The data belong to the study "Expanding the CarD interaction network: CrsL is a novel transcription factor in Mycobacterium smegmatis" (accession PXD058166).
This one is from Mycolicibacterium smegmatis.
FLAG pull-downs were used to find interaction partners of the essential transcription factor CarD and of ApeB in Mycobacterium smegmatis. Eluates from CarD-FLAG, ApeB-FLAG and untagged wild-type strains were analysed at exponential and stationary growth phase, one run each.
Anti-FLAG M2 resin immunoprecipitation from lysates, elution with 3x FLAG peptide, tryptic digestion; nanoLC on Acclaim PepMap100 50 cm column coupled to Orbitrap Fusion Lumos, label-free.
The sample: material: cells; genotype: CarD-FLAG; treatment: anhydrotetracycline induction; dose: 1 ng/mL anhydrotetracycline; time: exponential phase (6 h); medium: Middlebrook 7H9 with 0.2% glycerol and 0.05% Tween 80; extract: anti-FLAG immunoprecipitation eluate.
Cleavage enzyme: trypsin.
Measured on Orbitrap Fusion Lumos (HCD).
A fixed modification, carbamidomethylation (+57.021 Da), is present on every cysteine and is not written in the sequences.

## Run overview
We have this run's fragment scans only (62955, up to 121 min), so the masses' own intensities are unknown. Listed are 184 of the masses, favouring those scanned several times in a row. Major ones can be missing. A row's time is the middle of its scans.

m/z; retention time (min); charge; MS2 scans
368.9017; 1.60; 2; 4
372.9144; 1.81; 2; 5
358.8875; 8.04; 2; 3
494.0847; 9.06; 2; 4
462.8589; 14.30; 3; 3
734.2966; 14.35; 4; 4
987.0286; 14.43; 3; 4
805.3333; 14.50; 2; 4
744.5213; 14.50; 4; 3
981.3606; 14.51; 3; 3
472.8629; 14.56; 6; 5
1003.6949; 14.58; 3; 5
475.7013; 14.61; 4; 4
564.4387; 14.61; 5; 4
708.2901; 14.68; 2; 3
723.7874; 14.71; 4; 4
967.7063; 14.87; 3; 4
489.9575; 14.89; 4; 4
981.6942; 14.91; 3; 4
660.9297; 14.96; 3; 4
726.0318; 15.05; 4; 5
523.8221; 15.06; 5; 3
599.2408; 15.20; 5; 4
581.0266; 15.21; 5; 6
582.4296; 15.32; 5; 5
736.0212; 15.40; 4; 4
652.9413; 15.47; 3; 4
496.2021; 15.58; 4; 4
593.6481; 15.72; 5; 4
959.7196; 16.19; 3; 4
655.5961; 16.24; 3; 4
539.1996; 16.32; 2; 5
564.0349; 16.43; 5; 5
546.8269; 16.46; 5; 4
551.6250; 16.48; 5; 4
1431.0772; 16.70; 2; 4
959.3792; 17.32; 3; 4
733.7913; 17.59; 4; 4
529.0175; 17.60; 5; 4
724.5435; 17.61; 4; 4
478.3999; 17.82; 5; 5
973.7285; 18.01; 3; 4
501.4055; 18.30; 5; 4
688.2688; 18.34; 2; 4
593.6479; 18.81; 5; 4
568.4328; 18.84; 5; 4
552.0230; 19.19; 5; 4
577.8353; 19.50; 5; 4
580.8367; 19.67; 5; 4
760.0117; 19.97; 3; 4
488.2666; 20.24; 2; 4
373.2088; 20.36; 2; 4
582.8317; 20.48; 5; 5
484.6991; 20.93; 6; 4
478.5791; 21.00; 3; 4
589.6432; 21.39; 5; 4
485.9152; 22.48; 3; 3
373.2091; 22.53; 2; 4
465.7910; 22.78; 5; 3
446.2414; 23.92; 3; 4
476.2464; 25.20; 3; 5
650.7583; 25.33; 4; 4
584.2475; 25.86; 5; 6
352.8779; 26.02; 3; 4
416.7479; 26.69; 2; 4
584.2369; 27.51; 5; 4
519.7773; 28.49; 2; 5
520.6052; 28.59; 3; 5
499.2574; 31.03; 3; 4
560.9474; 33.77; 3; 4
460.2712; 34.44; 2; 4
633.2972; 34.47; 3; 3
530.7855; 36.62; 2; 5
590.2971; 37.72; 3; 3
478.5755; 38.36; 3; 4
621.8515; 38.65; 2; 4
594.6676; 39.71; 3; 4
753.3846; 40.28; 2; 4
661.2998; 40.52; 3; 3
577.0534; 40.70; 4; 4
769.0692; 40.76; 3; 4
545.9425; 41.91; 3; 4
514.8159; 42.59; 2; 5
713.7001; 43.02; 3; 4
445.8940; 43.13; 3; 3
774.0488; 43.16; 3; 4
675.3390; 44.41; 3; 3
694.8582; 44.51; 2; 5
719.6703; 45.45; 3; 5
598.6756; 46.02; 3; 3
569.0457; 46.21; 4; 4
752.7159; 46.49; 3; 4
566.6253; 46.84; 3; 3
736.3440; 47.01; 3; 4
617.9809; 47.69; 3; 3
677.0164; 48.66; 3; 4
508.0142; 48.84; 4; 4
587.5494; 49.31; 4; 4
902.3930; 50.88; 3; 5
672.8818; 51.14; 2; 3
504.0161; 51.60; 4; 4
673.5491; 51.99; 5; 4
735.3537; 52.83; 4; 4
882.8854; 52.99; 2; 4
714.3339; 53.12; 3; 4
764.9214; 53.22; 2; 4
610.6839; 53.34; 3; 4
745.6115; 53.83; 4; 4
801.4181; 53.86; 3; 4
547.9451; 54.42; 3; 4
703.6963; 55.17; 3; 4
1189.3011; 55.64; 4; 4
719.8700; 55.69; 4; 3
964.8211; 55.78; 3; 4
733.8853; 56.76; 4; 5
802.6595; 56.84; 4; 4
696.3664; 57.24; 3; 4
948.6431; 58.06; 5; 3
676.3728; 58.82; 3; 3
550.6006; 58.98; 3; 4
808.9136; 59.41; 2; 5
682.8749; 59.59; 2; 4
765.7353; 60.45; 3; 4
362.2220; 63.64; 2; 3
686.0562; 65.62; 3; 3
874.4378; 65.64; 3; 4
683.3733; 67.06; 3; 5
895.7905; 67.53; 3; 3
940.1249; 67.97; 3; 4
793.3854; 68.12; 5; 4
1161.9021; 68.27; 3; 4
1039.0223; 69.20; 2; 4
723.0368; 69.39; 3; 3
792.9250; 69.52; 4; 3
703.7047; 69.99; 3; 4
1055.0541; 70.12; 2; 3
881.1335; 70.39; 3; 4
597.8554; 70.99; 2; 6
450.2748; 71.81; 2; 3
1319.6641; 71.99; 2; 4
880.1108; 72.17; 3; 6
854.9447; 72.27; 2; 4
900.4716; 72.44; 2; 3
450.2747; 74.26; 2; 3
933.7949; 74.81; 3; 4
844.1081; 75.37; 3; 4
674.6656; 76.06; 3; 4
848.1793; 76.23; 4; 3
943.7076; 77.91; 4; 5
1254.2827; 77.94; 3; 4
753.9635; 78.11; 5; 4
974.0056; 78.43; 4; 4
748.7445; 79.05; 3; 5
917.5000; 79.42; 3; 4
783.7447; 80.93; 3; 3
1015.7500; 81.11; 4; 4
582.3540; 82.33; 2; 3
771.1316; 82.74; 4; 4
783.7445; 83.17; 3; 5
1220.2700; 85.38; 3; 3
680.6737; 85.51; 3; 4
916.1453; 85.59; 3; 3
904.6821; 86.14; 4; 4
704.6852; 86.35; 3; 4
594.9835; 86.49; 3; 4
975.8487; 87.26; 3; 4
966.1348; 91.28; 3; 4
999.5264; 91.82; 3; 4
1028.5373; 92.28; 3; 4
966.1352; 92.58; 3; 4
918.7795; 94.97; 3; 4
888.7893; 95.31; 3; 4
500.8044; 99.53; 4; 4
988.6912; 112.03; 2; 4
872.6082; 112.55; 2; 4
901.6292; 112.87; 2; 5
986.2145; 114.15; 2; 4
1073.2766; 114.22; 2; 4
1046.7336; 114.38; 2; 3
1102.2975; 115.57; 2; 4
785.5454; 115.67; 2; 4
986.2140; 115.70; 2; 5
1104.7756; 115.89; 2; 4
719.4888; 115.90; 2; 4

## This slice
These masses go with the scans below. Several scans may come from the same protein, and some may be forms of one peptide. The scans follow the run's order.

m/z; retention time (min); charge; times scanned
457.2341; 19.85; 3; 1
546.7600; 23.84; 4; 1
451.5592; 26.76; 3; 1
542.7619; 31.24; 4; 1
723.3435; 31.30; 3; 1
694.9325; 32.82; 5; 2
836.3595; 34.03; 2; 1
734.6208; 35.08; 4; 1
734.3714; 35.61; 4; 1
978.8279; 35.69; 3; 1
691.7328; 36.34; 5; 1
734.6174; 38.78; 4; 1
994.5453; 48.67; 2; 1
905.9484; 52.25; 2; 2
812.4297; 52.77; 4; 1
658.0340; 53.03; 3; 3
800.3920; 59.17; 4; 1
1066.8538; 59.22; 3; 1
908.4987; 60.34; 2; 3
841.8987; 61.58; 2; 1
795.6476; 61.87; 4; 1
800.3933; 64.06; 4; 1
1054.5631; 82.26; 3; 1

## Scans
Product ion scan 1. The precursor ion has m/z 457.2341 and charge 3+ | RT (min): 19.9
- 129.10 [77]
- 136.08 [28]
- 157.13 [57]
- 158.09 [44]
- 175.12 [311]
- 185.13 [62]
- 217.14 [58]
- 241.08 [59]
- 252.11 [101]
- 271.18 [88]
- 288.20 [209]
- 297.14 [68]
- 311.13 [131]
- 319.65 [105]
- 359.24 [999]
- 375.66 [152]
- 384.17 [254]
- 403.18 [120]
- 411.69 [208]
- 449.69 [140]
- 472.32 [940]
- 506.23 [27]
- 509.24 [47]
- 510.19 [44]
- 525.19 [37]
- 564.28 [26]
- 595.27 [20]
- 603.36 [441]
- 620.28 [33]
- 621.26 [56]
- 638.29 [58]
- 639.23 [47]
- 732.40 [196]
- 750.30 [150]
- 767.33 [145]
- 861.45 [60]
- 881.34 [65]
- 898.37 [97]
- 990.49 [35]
Peak identities: 175.12 y1; 288.20 y2; 359.24 y3; 472.32 y4; 603.36 y5; 732.40 y6; 861.45 y7; 990.49 y8; 564.28 y9++; 509.24 b4; 638.29 b5; 319.65 b5++; 767.33 b6; 384.17 b6++; 898.37 b7; 449.69 b7++; 506.23 b8++; 158.09 y1-NH3; 271.18 y2-NH3; 620.28 b5-H2O; 621.26 b5-NH3; 311.13 b5-NH3++; 750.30 b6-NH3; 375.66 b6-NH3++; 881.34 b7-NH3; 157.13 internal-LA-CO; 185.13 internal-LA; 252.11 internal-NH; 510.19 internal-NHEE; 525.19 internal-HEEE
Peptide candidates:
1. KNHEEEMLALR (confidence 0.99)
From: Keratin, type I cytoskeletal 16 (KRT16, P08779, Homo sapiens) (or a close relative), a common contaminant

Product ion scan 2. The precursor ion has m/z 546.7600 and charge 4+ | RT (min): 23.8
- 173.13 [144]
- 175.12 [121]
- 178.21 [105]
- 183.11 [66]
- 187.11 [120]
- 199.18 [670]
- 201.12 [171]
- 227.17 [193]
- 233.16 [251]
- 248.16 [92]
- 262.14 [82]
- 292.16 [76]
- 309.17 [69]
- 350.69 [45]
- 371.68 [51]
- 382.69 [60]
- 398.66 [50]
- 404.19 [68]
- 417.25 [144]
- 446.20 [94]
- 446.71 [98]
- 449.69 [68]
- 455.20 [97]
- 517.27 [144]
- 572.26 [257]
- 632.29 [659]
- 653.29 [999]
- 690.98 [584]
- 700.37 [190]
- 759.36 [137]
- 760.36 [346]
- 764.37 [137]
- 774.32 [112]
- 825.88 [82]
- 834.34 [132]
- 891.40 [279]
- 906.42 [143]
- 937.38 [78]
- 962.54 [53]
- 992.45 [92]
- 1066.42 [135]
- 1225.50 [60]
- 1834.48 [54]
Peak identities: 175.12 y1; 417.25 y3; 309.17 y5++; 764.37 y6; 382.69 y6++; 446.71 y7++; 572.26 y13+++; 653.29 y15+++; 690.98 y16+++; 227.17 b2; 700.37 y6-CH4SO; 350.69 y6-CH4SO++; 199.18 a2
Peptide candidates:
1. ILNEMRDQYEQM(ox)AEKNR (confidence 0.99)
From: Keratin, type I cytoskeletal 16 (KRT16, P08779, Homo sapiens) (or a close relative), a common contaminant

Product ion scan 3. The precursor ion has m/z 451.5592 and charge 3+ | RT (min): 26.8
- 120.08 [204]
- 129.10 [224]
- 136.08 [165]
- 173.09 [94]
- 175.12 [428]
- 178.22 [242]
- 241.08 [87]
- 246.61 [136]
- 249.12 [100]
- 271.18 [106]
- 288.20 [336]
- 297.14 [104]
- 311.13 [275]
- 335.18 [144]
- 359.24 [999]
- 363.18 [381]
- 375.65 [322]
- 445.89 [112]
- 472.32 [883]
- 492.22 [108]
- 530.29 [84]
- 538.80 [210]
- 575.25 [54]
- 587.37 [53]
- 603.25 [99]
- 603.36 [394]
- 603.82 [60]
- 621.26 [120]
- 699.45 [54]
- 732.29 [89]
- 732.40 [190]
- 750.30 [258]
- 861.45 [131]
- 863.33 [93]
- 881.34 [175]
Against scan 1, this peptide measures about 17.02 Da lighter. Shared peaks include scan 1's y1, y2, y3, y4, y5, y6 and y7. Moved by the same mass, divided by the ion's charge: that scan's b4 to 492.22, b5 to 621.26, b5++ to 311.13, b6 to 750.30, b6++ to 375.65.
Peak identities: 175.12 y1; 288.20 y2; 359.24 y3; 472.32 y4; 603.36 y5; 732.40 y6; 861.45 y7; 363.18 b3; 492.22 b4; 246.61 b4++; 621.26 b5; 311.13 b5++; 750.30 b6; 375.65 b6++; 881.34 b7; 271.18 y2-NH3; 603.25 b5-H2O; 732.29 b6-H2O; 863.33 b7-H2O; 335.18 a3
Peptide candidates:
1. KN(-nh3)HEEEMLALR (confidence 0.60)
2. other (confidence 0.40)
From: Keratin, type I cytoskeletal 16 (KRT16, P08779, Homo sapiens) (or a close relative), a common contaminant, if the peptide is right

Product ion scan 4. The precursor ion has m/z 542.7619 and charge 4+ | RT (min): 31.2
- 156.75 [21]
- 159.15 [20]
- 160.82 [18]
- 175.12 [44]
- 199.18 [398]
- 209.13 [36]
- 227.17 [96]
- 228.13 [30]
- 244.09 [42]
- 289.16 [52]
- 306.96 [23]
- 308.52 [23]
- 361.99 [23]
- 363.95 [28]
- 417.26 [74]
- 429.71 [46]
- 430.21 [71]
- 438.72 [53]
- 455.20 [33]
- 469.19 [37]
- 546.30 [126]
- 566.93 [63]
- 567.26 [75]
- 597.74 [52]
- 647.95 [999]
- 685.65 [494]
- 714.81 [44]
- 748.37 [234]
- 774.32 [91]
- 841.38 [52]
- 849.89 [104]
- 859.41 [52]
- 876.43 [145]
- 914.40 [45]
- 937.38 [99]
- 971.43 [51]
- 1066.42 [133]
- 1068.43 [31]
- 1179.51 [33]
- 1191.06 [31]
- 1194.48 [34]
Against scan 2, the neutral mass is about 15.99 Da lighter. Shared peaks include scan 2's b2, y1 and y3. Shifted by that mass, divided by the ion's charge: scan 2's y6 to 748.37, y7++ to 438.72, y13+++ to 566.93, y15+++ to 647.95, y16+++ to 685.65.
Peak identities: 175.12 y1; 289.16 y2; 417.26 y3; 209.13 y3++; 546.30 y4; 748.37 y6; 876.43 y7; 438.72 y7++; 849.89 y13++; 566.93 y13+++; 914.40 y14++; 971.43 y15++; 647.95 y15+++; 685.65 y16+++; 227.17 b2; 859.41 y7-NH3; 429.71 y7-H2O++; 430.21 y7-NH3++; 841.38 y13-NH3++; 199.18 a2; 228.13 internal-LN; 244.09 internal-NE; 567.26 y13+++ iso1
Peptide candidates:
1. ILNEMRDQYEQMAEKNR (confidence 0.99)
From: Keratin, type I cytoskeletal 16 (KRT16, P08779, Homo sapiens) (or a close relative), a common contaminant

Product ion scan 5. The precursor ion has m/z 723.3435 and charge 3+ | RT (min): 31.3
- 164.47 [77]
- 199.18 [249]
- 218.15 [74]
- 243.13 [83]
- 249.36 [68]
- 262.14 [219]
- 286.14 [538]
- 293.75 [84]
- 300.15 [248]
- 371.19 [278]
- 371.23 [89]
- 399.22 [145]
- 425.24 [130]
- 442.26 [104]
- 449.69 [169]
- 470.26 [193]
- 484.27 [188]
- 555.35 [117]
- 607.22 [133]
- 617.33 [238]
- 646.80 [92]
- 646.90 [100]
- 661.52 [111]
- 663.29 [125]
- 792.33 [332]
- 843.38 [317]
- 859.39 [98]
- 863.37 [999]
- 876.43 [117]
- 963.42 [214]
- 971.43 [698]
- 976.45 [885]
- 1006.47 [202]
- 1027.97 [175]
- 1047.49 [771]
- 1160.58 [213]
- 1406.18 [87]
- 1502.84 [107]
Peak identities: 617.33 y5; 876.43 y7; 971.43 y15++; 1027.97 y16++; 470.26 b4; 646.80 b10++; 199.18 a2; 442.26 a4
Peptide candidates:
1. ILNEMRDQYEQMAEKNR (confidence 0.90)
From: Keratin, type I cytoskeletal 16 (KRT16, P08779, Homo sapiens) (or a close relative), a common contaminant

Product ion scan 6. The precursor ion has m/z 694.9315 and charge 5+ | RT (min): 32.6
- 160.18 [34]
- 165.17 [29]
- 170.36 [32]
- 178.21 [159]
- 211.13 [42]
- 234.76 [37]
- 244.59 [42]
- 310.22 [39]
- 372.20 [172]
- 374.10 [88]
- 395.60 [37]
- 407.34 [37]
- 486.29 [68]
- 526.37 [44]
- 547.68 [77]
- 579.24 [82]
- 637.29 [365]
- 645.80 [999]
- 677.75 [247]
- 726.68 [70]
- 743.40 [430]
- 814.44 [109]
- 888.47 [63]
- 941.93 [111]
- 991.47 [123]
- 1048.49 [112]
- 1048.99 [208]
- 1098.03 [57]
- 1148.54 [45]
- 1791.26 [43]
Peak identities: 743.40 y7; 372.20 y7++; 814.44 y8; 941.93 b17++; 991.47 b18++; 1048.49 b19++; 1098.03 b20++; 1048.99 b19++ iso1
Peptide candidates:
1. KNHEEEM(ox)LALRGQTGGDVNVEM(ox)DAAPGVDLSR (confidence 0.60)
2. other (confidence 0.40)
From: Keratin, type I cytoskeletal 16 (KRT16, P08779, Homo sapiens) (or a close relative), a common contaminant, if the peptide is right

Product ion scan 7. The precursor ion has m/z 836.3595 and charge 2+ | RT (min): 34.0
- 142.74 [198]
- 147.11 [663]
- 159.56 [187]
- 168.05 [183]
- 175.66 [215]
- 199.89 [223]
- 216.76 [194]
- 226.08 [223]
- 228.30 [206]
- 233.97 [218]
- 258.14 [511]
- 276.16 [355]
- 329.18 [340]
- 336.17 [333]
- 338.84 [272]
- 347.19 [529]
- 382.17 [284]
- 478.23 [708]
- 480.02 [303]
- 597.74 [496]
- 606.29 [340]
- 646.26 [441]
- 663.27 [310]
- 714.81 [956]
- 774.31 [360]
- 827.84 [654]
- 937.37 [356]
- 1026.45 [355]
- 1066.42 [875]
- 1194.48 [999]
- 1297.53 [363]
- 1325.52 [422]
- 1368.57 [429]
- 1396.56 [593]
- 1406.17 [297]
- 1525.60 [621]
Peak identities: 147.11 y1; 276.16 y2; 347.19 y3; 478.23 y4; 606.29 y5; 1026.45 y8; 714.81 y11++; 646.26 b5; 774.31 b6; 937.37 b7; 1066.42 b8; 1194.48 b9; 597.74 b9++; 1325.52 b10; 663.27 b10++; 1396.56 b11; 1525.60 b12; 258.14 y2-H2O; 329.18 y3-H2O; 226.08 b2-H2O; 1297.53 a10; 1368.57 a11; 827.84 precursor-NH3++
Peptide candidates:
1. NEMRDQYEQMAEK (confidence 0.99)
From: Keratin, type I cytoskeletal 16 (KRT16, P08779, Homo sapiens) (or a close relative), a common contaminant

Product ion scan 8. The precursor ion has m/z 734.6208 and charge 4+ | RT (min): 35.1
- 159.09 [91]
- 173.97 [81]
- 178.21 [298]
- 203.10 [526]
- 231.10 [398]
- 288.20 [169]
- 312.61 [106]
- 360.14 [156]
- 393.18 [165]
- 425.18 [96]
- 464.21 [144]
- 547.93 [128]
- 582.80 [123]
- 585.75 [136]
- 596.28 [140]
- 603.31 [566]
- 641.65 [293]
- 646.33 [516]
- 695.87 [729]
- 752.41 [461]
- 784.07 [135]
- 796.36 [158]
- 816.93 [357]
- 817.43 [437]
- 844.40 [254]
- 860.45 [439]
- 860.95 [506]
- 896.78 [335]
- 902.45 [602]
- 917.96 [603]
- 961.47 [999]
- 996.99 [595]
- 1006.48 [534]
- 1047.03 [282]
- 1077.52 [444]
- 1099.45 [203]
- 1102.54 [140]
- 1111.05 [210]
Peak identities: 288.20 y2; 646.33 y11++; 695.87 y12++; 752.41 y13++; 816.93 y14++; 860.45 y15++; 917.96 y16++; 961.47 y17++; 996.99 y18++; 1111.05 y20++; 902.45 y24+++; 231.10 b2; 360.14 b3; 844.40 b7; 1102.54 y20-NH3++; 203.10 a2; 817.43 y14++ iso1; 860.95 y15++ iso1
Peptide candidates:
1. TEELNKEVASN(deam)SELVQSSRSEVTELR (confidence 0.98)
From: Keratin, type I cytoskeletal 16 (KRT16, P08779, Homo sapiens) (or a close relative), a common contaminant

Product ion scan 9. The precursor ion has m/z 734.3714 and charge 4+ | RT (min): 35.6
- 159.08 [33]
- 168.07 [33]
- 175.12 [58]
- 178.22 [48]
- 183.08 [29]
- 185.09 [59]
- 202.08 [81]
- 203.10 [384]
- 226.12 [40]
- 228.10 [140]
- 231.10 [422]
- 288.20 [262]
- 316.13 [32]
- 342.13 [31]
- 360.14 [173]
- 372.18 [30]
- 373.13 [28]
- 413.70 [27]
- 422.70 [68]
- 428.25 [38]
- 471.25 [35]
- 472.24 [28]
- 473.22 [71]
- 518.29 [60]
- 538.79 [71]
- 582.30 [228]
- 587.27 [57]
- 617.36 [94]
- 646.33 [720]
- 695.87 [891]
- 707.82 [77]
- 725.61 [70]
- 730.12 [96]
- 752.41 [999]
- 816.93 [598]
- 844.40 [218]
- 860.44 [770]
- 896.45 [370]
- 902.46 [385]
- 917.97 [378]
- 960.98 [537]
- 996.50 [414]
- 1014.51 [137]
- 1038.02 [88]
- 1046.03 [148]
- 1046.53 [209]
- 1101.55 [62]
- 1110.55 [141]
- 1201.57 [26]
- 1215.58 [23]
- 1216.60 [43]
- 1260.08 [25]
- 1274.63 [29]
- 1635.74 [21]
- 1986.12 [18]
Relative to scan 8, the neutral mass is about 1.00 Da lighter. The peaks in common include scan 8's b3, b7, y2, y11++, y12++, y13++, y14++ and y15++. Moved by the same mass, divided by the ion's charge: that scan's y17++ to 960.98, y18++ to 996.50, y20++ to 1110.55.
Peak identities: 175.12 y1; 288.20 y2; 518.29 y4; 617.36 y5; 538.79 y9++; 582.30 y10++; 646.33 y11++; 695.87 y12++; 752.41 y13++; 816.93 y14++; 860.44 y15++; 960.98 y17++; 996.50 y18++; 1046.03 y19++; 1110.55 y20++; 231.10 b2; 360.14 b3; 473.22 b4; 587.27 b5; 844.40 b7; 422.70 b7++; 472.24 b8++; 1014.51 b9; 1101.55 b10; 1215.58 b11; 1274.63 y11-NH3; 342.13 b3-H2O; 413.70 b7-H2O++; 707.82 b13-NH3++; 203.10 a2; 730.12 precursor-NH3++++; 159.08 internal-AS; 202.08 internal-SN; 372.18 internal-NKE; 428.25 internal-KEVA; 471.25 internal-NKEV; 1046.53 y19++ iso1
Peptide candidates:
1. TEELNKEVASNSELVQSSRSEVTELR (confidence 0.99)
From: Keratin, type I cytoskeletal 16 (KRT16, P08779, Homo sapiens) (or a close relative), a common contaminant

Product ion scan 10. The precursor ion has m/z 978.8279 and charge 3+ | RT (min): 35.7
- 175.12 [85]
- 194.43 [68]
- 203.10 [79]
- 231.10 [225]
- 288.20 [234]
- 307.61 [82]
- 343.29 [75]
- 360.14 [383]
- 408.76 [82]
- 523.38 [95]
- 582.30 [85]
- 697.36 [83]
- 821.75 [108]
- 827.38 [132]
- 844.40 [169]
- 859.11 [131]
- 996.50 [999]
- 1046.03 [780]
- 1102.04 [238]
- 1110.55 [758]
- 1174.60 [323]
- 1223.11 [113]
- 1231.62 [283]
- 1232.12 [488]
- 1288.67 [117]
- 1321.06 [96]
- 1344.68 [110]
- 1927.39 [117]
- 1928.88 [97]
Same neutral mass as scan 9, at another charge and at about the same time. Shared peaks include scan 9's b3, b7, y1, y2, y10++, y18++, y19++ and y20++.
Peak identities: 175.12 y1; 288.20 y2; 582.30 y10++; 996.50 y18++; 1046.03 y19++; 1110.55 y20++; 1174.60 y21++; 1231.62 y22++; 859.11 y23+++; 231.10 b2; 360.14 b3; 844.40 b7; 1102.04 y20-NH3++; 1223.11 y22-NH3++; 1928.88 b18-NH3; 203.10 a2; 1232.12 y22++ iso1
Peptide candidates:
1. TEELNKEVASNSELVQSSRSEVTELR (confidence 0.90)
From: Keratin, type I cytoskeletal 16 (KRT16, P08779, Homo sapiens) (or a close relative), a common contaminant

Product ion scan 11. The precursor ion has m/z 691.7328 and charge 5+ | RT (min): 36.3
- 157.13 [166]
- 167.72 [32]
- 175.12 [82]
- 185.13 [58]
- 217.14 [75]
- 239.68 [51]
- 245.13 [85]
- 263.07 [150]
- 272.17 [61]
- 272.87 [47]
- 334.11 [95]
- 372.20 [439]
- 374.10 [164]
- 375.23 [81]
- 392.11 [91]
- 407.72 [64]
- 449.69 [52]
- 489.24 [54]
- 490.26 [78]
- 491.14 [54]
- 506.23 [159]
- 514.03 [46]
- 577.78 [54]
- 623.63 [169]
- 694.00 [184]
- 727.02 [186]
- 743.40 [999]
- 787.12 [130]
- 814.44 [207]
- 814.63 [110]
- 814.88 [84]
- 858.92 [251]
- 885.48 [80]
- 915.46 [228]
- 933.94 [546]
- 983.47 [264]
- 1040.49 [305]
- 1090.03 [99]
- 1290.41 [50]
Against scan 1, the neutral mass is about 2084.95 Da heavier. The peaks in common include scan 1's b7++, b8++ and y1.
Peak identities: 175.12 y1; 375.23 y3; 490.26 y4; 743.40 y7; 372.20 y7++; 814.44 y8; 407.72 y8++; 885.48 y9; 449.69 b7++; 506.23 b8++; 933.94 b17++; 983.47 b18++; 1040.49 b19++; 694.00 b19+++; 1090.03 b20++; 727.02 b20+++; 157.13 internal-LA-CO; 185.13 internal-LA; 217.14 internal-ML-CO; 245.13 internal-ML; 263.07 internal-M(ox)D; 334.11 internal-M(ox)DA; 374.10 internal-EM(ox)D-H2O; 392.11 internal-EM(ox)D
Peptide candidates:
1. KNHEEEMLALRGQTGGDVNVEM(ox)DAAPGVDLSR (confidence 0.90)
From: Keratin, type I cytoskeletal 16 (KRT16, P08779, Homo sapiens) (or a close relative), a common contaminant

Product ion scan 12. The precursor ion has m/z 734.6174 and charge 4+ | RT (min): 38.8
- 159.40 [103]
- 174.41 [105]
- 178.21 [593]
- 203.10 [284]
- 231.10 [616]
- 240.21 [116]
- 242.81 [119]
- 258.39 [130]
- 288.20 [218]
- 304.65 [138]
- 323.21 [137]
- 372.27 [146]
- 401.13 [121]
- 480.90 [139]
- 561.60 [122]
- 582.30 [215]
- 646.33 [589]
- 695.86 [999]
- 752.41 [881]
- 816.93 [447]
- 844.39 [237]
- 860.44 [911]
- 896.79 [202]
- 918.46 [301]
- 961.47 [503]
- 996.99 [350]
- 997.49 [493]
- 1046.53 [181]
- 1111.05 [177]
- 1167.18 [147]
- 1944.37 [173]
The same precursor as scan 8, but 4 min later. Recurring here: scan 8's y11++, y12++, y13++, y14++, y15++, y17++, y18++ and y20++.
Peak identities: 288.20 y2; 582.30 y10++; 646.33 y11++; 695.86 y12++; 752.41 y13++; 816.93 y14++; 860.44 y15++; 961.47 y17++; 996.99 y18++; 1046.53 y19++; 1111.05 y20++; 231.10 b2; 844.39 b7; 203.10 a2; 997.49 y18++ iso1
Peptide candidates:
1. TEELNKEVASN(deam)SELVQSSRSEVTELR (confidence 0.90)
From: Keratin, type I cytoskeletal 16 (KRT16, P08779, Homo sapiens) (or a close relative), a common contaminant

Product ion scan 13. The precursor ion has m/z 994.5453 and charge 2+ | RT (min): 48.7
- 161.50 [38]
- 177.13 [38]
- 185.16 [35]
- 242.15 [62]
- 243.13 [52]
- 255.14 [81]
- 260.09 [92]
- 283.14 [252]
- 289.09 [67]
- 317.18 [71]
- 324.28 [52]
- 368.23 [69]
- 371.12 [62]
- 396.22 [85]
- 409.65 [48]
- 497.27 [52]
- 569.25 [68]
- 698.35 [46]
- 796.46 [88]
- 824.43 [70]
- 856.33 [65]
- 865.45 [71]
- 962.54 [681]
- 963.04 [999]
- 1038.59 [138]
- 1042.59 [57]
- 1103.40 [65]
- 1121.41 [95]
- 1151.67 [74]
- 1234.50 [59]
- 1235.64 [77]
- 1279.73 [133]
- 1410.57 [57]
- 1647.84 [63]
Peak identities: 796.46 b7; 1038.59 b9; 1151.67 b10; 1279.73 b11; 317.18 y3-CH4SO; 962.54 precursor-CH4SO++; 963.04 precursor-CH4SO++ iso1
Peptide candidates:
1. RVLQGLEIELQSQLSM(ox)K (confidence 0.90)
From: Keratin, type I cytoskeletal 16 (KRT16, P08779, Homo sapiens) (or a close relative), a common contaminant

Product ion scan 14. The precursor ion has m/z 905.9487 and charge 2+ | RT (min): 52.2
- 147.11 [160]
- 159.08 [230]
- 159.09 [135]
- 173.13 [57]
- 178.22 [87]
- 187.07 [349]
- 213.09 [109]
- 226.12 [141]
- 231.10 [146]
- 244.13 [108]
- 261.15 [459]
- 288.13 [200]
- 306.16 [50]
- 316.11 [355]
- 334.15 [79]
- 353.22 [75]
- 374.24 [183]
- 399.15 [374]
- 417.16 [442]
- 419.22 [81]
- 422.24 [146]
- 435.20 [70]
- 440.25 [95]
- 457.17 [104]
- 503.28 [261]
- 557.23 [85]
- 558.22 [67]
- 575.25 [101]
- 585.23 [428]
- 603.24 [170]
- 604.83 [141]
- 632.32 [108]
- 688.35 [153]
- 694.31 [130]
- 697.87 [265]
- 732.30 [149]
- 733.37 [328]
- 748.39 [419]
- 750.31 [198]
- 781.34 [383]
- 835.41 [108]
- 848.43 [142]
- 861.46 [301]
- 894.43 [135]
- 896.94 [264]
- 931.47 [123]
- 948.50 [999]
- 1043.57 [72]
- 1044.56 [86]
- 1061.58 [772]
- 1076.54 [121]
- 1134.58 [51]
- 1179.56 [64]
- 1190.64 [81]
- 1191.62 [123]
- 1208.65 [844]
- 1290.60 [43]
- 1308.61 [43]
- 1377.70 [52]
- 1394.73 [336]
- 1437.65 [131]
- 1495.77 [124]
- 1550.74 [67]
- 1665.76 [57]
Peak identities: 147.11 y1; 261.15 y2; 374.24 y3; 503.28 y4; 632.32 y5; 733.37 y6; 861.46 y7; 948.50 y8; 1061.58 y9; 1208.65 y10; 604.83 y10++; 1394.73 y11; 697.87 y11++; 1495.77 y12; 748.39 y12++; 848.43 y14++; 187.07 b2; 316.11 b3; 417.16 b4; 603.24 b5; 750.31 b6; 1179.56 b10; 1308.61 b11; 1437.65 b12; 1550.74 b13; 244.13 y2-NH3; 931.47 y8-NH3; 1043.57 y9-H2O; 1044.56 y9-NH3; 1190.64 y10-H2O; 1191.62 y10-NH3; 1377.70 y11-NH3; 399.15 b4-H2O; 585.23 b5-H2O; 732.30 b6-H2O; 1290.60 b11-H2O; 159.08 a2; 575.25 a5; 896.94 precursor-H2O++; 213.09 internal-ET-H2O; 231.10 internal-ET; 288.13 internal-TW; 306.16 internal-WF-CO; 334.15 internal-WF; 435.20 internal-TWF; 159.09 Imm-W
Peptide candidates:
1. DAETWFLSKTEELNK (confidence 0.99)
From: Keratin, type I cytoskeletal 16 (KRT16, P08779, Homo sapiens) (or a close relative), a common contaminant

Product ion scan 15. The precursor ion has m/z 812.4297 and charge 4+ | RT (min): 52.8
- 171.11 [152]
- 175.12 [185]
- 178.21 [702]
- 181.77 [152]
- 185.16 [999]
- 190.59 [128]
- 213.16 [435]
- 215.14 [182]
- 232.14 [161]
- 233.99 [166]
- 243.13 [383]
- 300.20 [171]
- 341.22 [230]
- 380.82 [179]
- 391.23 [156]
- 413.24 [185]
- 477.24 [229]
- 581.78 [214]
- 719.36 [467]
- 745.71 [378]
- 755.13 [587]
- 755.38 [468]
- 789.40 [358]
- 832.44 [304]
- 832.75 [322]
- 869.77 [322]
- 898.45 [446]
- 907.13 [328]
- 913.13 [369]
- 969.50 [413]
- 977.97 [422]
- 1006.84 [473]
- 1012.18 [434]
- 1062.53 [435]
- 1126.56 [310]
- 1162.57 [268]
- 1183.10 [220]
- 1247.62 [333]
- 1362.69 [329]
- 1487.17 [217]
Peak identities: 175.12 y1; 232.14 y2; 719.36 y6; 1162.57 y10; 581.78 y10++; 1362.69 y12; 898.45 y16++; 1062.53 y19++; 1126.56 y20++; 1183.10 y21++; 1247.62 y22++; 869.77 y23+++; 969.50 y26+++; 1012.18 y27+++; 213.16 b2; 341.22 b3; 185.16 a2; 171.11 internal-GL; 215.14 internal-LE-CO; 243.13 internal-LE; 413.24 internal-GLEI
Peptide candidates:
1. VLQGLEIELQSQLSM(ox)KASLENSLEETKGR (confidence 0.90)
From: Keratin, type I cytoskeletal 16 (KRT16, P08779, Homo sapiens) (or a close relative), a common contaminant

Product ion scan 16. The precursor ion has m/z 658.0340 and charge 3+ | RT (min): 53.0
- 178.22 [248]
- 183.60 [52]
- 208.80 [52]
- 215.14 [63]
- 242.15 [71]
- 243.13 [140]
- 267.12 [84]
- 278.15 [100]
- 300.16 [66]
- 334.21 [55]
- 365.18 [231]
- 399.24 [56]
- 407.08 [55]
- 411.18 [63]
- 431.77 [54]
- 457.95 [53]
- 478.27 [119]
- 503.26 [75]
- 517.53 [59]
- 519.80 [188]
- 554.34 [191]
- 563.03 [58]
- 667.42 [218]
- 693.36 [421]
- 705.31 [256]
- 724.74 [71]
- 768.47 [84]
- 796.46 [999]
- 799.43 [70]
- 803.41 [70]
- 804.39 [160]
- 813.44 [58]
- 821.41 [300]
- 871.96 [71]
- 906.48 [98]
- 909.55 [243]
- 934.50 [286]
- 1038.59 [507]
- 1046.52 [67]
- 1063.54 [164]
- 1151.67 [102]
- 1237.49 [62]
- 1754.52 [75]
Against scan 13, this peptide measures about 16.00 Da lighter. Recurring here: scan 13's b7, b9 and b10.
Peak identities: 278.15 y2; 365.18 y3; 478.27 y4; 693.36 y6; 821.41 y7; 934.50 y8; 1063.54 y9; 554.34 b5; 667.42 b6; 334.21 b6++; 796.46 b7; 909.55 b8; 1038.59 b9; 519.80 b9++; 1151.67 b10; 803.41 y7-H2O; 804.39 y7-NH3; 1046.52 y9-NH3; 768.47 a7; 215.14 internal-LE-CO; 242.15 internal-LQ; 243.13 internal-LE; 300.16 internal-GLE
Peptide candidates:
1. RVLQGLEIELQSQLSMK (confidence 0.99)
From: Keratin, type I cytoskeletal 16 (KRT16, P08779, Homo sapiens) (or a close relative), a common contaminant

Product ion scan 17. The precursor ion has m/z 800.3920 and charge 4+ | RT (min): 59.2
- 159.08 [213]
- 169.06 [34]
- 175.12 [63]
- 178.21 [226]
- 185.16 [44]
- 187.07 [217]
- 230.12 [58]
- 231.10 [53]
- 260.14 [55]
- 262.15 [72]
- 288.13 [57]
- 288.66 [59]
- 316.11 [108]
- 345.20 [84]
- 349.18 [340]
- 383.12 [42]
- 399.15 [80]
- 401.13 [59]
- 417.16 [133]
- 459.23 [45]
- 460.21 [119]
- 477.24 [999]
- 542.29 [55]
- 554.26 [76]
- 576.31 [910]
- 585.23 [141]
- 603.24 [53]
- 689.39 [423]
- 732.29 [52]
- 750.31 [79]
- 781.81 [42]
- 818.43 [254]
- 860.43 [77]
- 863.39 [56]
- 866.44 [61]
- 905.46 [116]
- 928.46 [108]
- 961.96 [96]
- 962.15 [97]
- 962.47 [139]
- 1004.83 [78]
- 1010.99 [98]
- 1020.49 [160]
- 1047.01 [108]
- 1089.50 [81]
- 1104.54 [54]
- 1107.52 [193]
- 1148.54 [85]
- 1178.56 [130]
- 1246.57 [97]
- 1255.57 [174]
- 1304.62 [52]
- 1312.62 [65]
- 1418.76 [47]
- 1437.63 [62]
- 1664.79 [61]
Relative to scan 14, the neutral mass is about 1387.66 Da heavier. Recurring here: that scan's b2, b3, b4, b5 and b6.
Peak identities: 175.12 y1; 262.15 y2; 349.18 y3; 477.24 y4; 576.31 y5; 288.66 y5++; 689.39 y6; 345.20 y6++; 818.43 y7; 905.46 y8; 1020.49 y9; 1107.52 y10; 554.26 y10++; 1178.56 y11; 1004.83 y26+++; 187.07 b2; 316.11 b3; 417.16 b4; 603.24 b5; 750.31 b6; 863.39 b7; 1664.79 b14; 1010.99 b17++; 1255.57 b22++; 459.23 y4-H2O; 460.21 y4-NH3; 230.12 y4-H2O++; 1089.50 y10-H2O; 169.06 b2-H2O; 399.15 b4-H2O; 585.23 b5-H2O; 732.29 b6-H2O; 1246.57 b22-H2O++; 159.08 a2; 231.10 internal-ET; 260.14 internal-TW-CO; 288.13 internal-TW
Peptide candidates:
1. DAETWFLSKTEELNKEVASN(deam)SELVQSSR (confidence 0.99)
From: Keratin, type I cytoskeletal 16 (KRT16, P08779, Homo sapiens) (or a close relative), a common contaminant

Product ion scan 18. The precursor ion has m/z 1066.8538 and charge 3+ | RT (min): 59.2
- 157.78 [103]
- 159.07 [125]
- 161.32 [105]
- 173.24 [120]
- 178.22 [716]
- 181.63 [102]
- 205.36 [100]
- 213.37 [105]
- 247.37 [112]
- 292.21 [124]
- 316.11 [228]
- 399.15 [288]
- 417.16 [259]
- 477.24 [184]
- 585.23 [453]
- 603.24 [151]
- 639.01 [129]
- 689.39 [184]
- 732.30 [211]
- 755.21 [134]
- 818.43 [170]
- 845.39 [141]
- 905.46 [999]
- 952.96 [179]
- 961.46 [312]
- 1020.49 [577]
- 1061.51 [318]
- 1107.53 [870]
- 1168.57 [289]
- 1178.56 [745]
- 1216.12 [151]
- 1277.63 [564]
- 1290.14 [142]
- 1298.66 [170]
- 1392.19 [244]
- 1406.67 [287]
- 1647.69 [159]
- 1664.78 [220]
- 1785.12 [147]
The same neutral mass as scan 17, at another charge and at about the same time. Recurring here: scan 17's b14, y4, y6, y7, y8, y9, y10 and y11.
Peak identities: 477.24 y4; 689.39 y6; 818.43 y7; 905.46 y8; 1020.49 y9; 1107.53 y10; 1178.56 y11; 1277.63 y12; 1406.67 y13; 1168.57 y21++; 1298.66 y23++; 316.11 b3; 417.16 b4; 603.24 b5; 1664.78 b14; 961.46 b16++; 1216.12 y22-H2O++; 1290.14 y23-NH3++; 399.15 b4-H2O; 585.23 b5-H2O; 732.30 b6-H2O; 159.07 a2
Peptide candidates:
1. DAETWFLSKTEELNKEVASN(deam)SELVQSSR (confidence 0.99)
From: Keratin, type I cytoskeletal 16 (KRT16, P08779, Homo sapiens) (or a close relative), a common contaminant

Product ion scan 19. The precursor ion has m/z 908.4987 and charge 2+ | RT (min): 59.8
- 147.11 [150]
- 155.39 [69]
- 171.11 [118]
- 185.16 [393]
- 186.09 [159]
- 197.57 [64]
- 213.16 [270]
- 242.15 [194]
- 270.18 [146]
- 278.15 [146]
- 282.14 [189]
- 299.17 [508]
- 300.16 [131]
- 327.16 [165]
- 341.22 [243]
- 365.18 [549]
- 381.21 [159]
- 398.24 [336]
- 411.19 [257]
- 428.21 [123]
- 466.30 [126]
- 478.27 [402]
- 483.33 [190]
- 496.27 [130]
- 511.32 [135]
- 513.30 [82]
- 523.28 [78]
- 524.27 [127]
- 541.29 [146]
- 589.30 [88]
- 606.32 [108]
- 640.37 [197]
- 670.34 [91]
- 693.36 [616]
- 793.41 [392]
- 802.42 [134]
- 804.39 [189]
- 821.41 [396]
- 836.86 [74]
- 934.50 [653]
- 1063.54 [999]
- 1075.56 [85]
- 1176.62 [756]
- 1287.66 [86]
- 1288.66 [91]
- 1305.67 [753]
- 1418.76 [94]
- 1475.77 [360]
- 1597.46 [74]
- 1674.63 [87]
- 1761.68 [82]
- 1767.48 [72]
Compared with scan 16, the neutral mass is about 156.10 Da lighter. The peaks in common include scan 16's y2, y3, y4, y6, y7, y8 and y9. Shifted by that mass: that scan's b5 to 398.24 (b4 here), b6 to 511.32 (b5 here), b7 to 640.37 (b6 here).
Peak identities: 147.11 y1; 278.15 y2; 365.18 y3; 478.27 y4; 606.32 y5; 693.36 y6; 821.41 y7; 934.50 y8; 1063.54 y9; 1176.62 y10; 1305.67 y11; 1418.76 y12; 1475.77 y13; 802.42 y14++; 213.16 b2; 341.22 b3; 398.24 b4; 511.32 b5; 640.37 b6; 589.30 y5-NH3; 804.39 y7-NH3; 1287.66 y11-H2O; 793.41 y14-H2O++; 381.21 b4-NH3; 185.16 a2; 483.33 a5; 171.11 internal-GL; 186.09 internal-QG; 242.15 internal-LQ; 282.14 internal-GLE-H2O; 299.17 internal-LQG; 300.16 internal-GLE; 428.21 internal-QGLE; 1288.66 y11-H2O iso1
Peptide candidates:
1. VLQGLEIELQSQLSMK (confidence 0.99)
From: Keratin, type I cytoskeletal 16 (KRT16, P08779, Homo sapiens) (or a close relative), a common contaminant

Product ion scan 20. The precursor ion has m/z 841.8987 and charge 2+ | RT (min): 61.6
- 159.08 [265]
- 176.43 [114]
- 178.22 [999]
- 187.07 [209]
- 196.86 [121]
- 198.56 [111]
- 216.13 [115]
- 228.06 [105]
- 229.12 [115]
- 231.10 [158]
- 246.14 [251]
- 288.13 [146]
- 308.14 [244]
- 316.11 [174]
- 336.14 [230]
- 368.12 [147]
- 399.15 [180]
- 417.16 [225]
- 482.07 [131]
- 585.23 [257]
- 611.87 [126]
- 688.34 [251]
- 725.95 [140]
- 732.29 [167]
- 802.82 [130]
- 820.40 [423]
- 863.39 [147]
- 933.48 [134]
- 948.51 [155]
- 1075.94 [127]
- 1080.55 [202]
Against scan 14, the neutral mass is about 128.10 Da lighter. Shared peaks include scan 14's b2, b3 and b4. Shifted by that mass: that scan's y3 to 246.14 (y2 here), y8 to 820.40 (y7 here), y9 to 933.48 (y8 here), y10 to 1080.55 (y9 here).
Peak identities: 246.14 y2; 820.40 y7; 933.48 y8; 1080.55 y9; 187.07 b2; 316.11 b3; 417.16 b4; 863.39 b7; 229.12 y2-NH3; 399.15 b4-H2O; 585.23 b5-H2O; 732.29 b6-H2O; 159.08 a2; 216.13 internal-SK; 231.10 internal-ET; 288.13 internal-TW
Peptide candidates:
1. DAETWFLSKTEELN (confidence 0.99)
From: Keratin, type I cytoskeletal 16 (KRT16, P08779, Homo sapiens) (or a close relative), a common contaminant

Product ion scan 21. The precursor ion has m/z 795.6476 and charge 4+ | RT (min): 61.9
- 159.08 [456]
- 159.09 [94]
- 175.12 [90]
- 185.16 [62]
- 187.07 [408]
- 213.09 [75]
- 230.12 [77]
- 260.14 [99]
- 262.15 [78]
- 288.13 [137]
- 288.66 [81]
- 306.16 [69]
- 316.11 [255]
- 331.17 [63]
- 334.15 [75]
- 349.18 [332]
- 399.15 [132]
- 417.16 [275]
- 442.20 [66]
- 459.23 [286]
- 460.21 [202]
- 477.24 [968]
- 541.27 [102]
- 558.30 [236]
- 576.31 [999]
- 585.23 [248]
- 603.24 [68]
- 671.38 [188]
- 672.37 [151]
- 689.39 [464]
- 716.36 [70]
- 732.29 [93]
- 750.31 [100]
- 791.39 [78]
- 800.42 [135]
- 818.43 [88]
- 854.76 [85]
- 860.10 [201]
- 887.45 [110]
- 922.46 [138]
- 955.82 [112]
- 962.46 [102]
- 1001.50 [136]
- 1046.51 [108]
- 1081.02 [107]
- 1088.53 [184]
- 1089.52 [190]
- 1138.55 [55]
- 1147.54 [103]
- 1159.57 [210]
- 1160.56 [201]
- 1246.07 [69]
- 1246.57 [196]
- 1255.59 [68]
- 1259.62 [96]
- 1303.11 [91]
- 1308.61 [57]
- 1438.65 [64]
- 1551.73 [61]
Against scan 17, this peptide measures about 18.98 Da lighter. Shared peaks include scan 17's y1, y2, y3, y4, y5, y5++, y6 and y7. Moved by the same mass, divided by the ion's charge: scan 17's b22++ to 1246.07, y9 to 1001.50, y10 to 1088.53, y11 to 1159.57.
Peak identities: 175.12 y1; 262.15 y2; 349.18 y3; 477.24 y4; 576.31 y5; 288.66 y5++; 689.39 y6; 818.43 y7; 887.45 y8; 1001.50 y9; 1088.53 y10; 1159.57 y11; 187.07 b2; 316.11 b3; 417.16 b4; 603.24 b5; 750.31 b6; 1308.61 b11; 1046.51 b18++; 1246.07 b22++; 331.17 y3-H2O; 459.23 y4-H2O; 460.21 y4-NH3; 230.12 y4-H2O++; 558.30 y5-H2O; 671.38 y6-H2O; 672.37 y6-NH3; 800.42 y7-H2O; 399.15 b4-H2O; 585.23 b5-H2O; 732.29 b6-H2O; 1081.02 b19-H2O++; 159.08 a2; 791.39 precursor-NH3++++; 260.14 internal-TW-CO; 288.13 internal-TW; 306.16 internal-WF-CO; 334.15 internal-WF; 159.09 Imm-W; 1246.57 b22++ iso1
Peptide candidates:
1. DAETWFLSKTEELNKEVASNS(-h2o)ELVQSSR (confidence 0.60)
2. DAETWFLSKTEELNKEVASNSE(-h2o)LVQSSR (confidence 0.25)
3. other (confidence 0.15)
The doubt is over which residue is modified.
From: Keratin, type I cytoskeletal 16 (KRT16, P08779, Homo sapiens) (or a close relative), a common contaminant

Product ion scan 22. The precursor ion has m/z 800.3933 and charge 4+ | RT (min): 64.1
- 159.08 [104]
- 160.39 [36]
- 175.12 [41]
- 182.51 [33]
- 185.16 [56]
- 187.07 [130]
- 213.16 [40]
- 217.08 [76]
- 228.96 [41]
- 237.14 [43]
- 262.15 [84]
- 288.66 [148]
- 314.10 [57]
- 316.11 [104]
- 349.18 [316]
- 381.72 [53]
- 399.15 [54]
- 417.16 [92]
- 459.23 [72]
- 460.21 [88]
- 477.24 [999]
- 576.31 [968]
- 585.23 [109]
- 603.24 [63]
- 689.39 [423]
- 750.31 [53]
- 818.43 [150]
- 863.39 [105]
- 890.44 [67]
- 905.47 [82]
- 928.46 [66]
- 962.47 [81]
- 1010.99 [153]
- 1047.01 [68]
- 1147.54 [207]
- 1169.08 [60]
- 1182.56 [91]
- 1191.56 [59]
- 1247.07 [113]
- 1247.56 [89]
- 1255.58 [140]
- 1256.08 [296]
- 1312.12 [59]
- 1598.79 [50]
The same neutral mass as scan 18, in a different charge state, but 5 min later. Recurring here: scan 18's b3, b4, b5, y4, y6, y7 and y8.
Peak identities: 175.12 y1; 262.15 y2; 349.18 y3; 477.24 y4; 576.31 y5; 288.66 y5++; 689.39 y6; 818.43 y7; 905.47 y8; 187.07 b2; 316.11 b3; 417.16 b4; 603.24 b5; 750.31 b6; 863.39 b7; 1010.99 b17++; 1147.54 b20++; 1255.58 b22++; 1312.12 b23++; 459.23 y4-H2O; 460.21 y4-NH3; 399.15 b4-H2O; 585.23 b5-H2O; 1247.07 b22-NH3++; 159.08 a2; 185.16 internal-LV-CO; 213.16 internal-LV; 217.08 internal-SE; 1256.08 b22++ iso1
Peptide candidates:
1. DAETWFLSKTEELNKEVASN(deam)SELVQSSR (confidence 0.60)
2. DAETWFLSKTEELN(deam)KEVASNSELVQSSR (confidence 0.20)
3. other (confidence 0.20)
The doubt is over which residue is modified.
From: Keratin, type I cytoskeletal 16 (KRT16, P08779, Homo sapiens) (or a close relative), a common contaminant, if the peptide is right

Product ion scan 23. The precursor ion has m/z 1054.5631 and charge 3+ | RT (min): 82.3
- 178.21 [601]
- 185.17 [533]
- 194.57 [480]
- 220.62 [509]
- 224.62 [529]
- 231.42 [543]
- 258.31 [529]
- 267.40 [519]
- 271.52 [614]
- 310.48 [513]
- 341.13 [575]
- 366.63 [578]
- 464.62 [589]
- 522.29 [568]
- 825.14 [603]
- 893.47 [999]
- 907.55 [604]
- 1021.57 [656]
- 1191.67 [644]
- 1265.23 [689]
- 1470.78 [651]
Peak identities: 522.29 y4; 893.47 y7; 1021.57 y8; 1191.67 y10; 185.17 a2
Peptide candidates:
1. VLDELTLARTDLEMQIEGLKEELAYLR (confidence 0.60)
2. other (confidence 0.40)
From: Keratin, type I cytoskeletal 16 (KRT16, P08779, Homo sapiens) (or a close relative), a common contaminant, if the peptide is right

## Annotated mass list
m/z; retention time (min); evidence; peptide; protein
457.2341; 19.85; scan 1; KNHEEEMLALR; KRT16 of Homo sapiens (or a close relative), a contaminant
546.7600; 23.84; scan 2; ILNEMRDQYEQM(ox)AEKNR; KRT16 of Homo sapiens (or a close relative), a contaminant
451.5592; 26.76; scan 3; KN(-nh3)HEEEMLALR (uncertain); KRT16 of Homo sapiens (or a close relative), a contaminant, if the peptide is right
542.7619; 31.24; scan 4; ILNEMRDQYEQMAEKNR; KRT16 of Homo sapiens (or a close relative), a contaminant
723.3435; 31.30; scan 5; ILNEMRDQYEQMAEKNR; KRT16 of Homo sapiens (or a close relative), a contaminant
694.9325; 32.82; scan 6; KNHEEEM(ox)LALRGQTGGDVNVEM(ox)DAAPGVDLSR (uncertain); KRT16 of Homo sapiens (or a close relative), a contaminant, if the peptide is right
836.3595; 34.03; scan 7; NEMRDQYEQMAEK; KRT16 of Homo sapiens (or a close relative), a contaminant
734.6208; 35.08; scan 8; TEELNKEVASN(deam)SELVQSSRSEVTELR; KRT16 of Homo sapiens (or a close relative), a contaminant
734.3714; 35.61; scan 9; TEELNKEVASNSELVQSSRSEVTELR; KRT16 of Homo sapiens (or a close relative), a contaminant
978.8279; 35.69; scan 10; TEELNKEVASNSELVQSSRSEVTELR; KRT16 of Homo sapiens (or a close relative), a contaminant
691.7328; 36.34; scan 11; KNHEEEMLALRGQTGGDVNVEM(ox)DAAPGVDLSR; KRT16 of Homo sapiens (or a close relative), a contaminant
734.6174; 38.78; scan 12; TEELNKEVASN(deam)SELVQSSRSEVTELR; KRT16 of Homo sapiens (or a close relative), a contaminant
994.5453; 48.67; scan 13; RVLQGLEIELQSQLSM(ox)K; KRT16 of Homo sapiens (or a close relative), a contaminant
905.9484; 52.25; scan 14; DAETWFLSKTEELNK; KRT16 of Homo sapiens (or a close relative), a contaminant
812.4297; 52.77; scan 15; VLQGLEIELQSQLSM(ox)KASLENSLEETKGR; KRT16 of Homo sapiens (or a close relative), a contaminant
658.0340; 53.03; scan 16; RVLQGLEIELQSQLSMK; KRT16 of Homo sapiens (or a close relative), a contaminant
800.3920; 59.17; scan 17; DAETWFLSKTEELNKEVASN(deam)SELVQSSR; KRT16 of Homo sapiens (or a close relative), a contaminant
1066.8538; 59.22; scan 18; DAETWFLSKTEELNKEVASN(deam)SELVQSSR; KRT16 of Homo sapiens (or a close relative), a contaminant
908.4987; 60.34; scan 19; VLQGLEIELQSQLSMK; KRT16 of Homo sapiens (or a close relative), a contaminant
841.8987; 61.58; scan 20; DAETWFLSKTEELN; KRT16 of Homo sapiens (or a close relative), a contaminant
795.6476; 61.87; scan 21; DAETWFLSKTEELNKEVASNS(-h2o)ELVQSSR (site uncertain); KRT16 of Homo sapiens (or a close relative), a contaminant
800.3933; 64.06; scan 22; DAETWFLSKTEELNKEVASN(deam)SELVQSSR (uncertain); KRT16 of Homo sapiens (or a close relative), a contaminant, if the peptide is right
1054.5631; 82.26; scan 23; VLDELTLARTDLEMQIEGLKEELAYLR (uncertain); KRT16 of Homo sapiens (or a close relative), a contaminant, if the peptide is right

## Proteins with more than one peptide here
- Scans 1, 2, 4, 5, 7, 8, 9, 10, 11, 12, 13, 14, 15, 16, 17, 18, 19, 20 and 21: 11 peptides of Keratin, type I cytoskeletal 16 (KRT16, P08779, Homo sapiens), a common contaminant. These scans cover residues 253-301 and 303-367 of its 473 residues. Scans 3, 6, 22 and 23 may belong here too.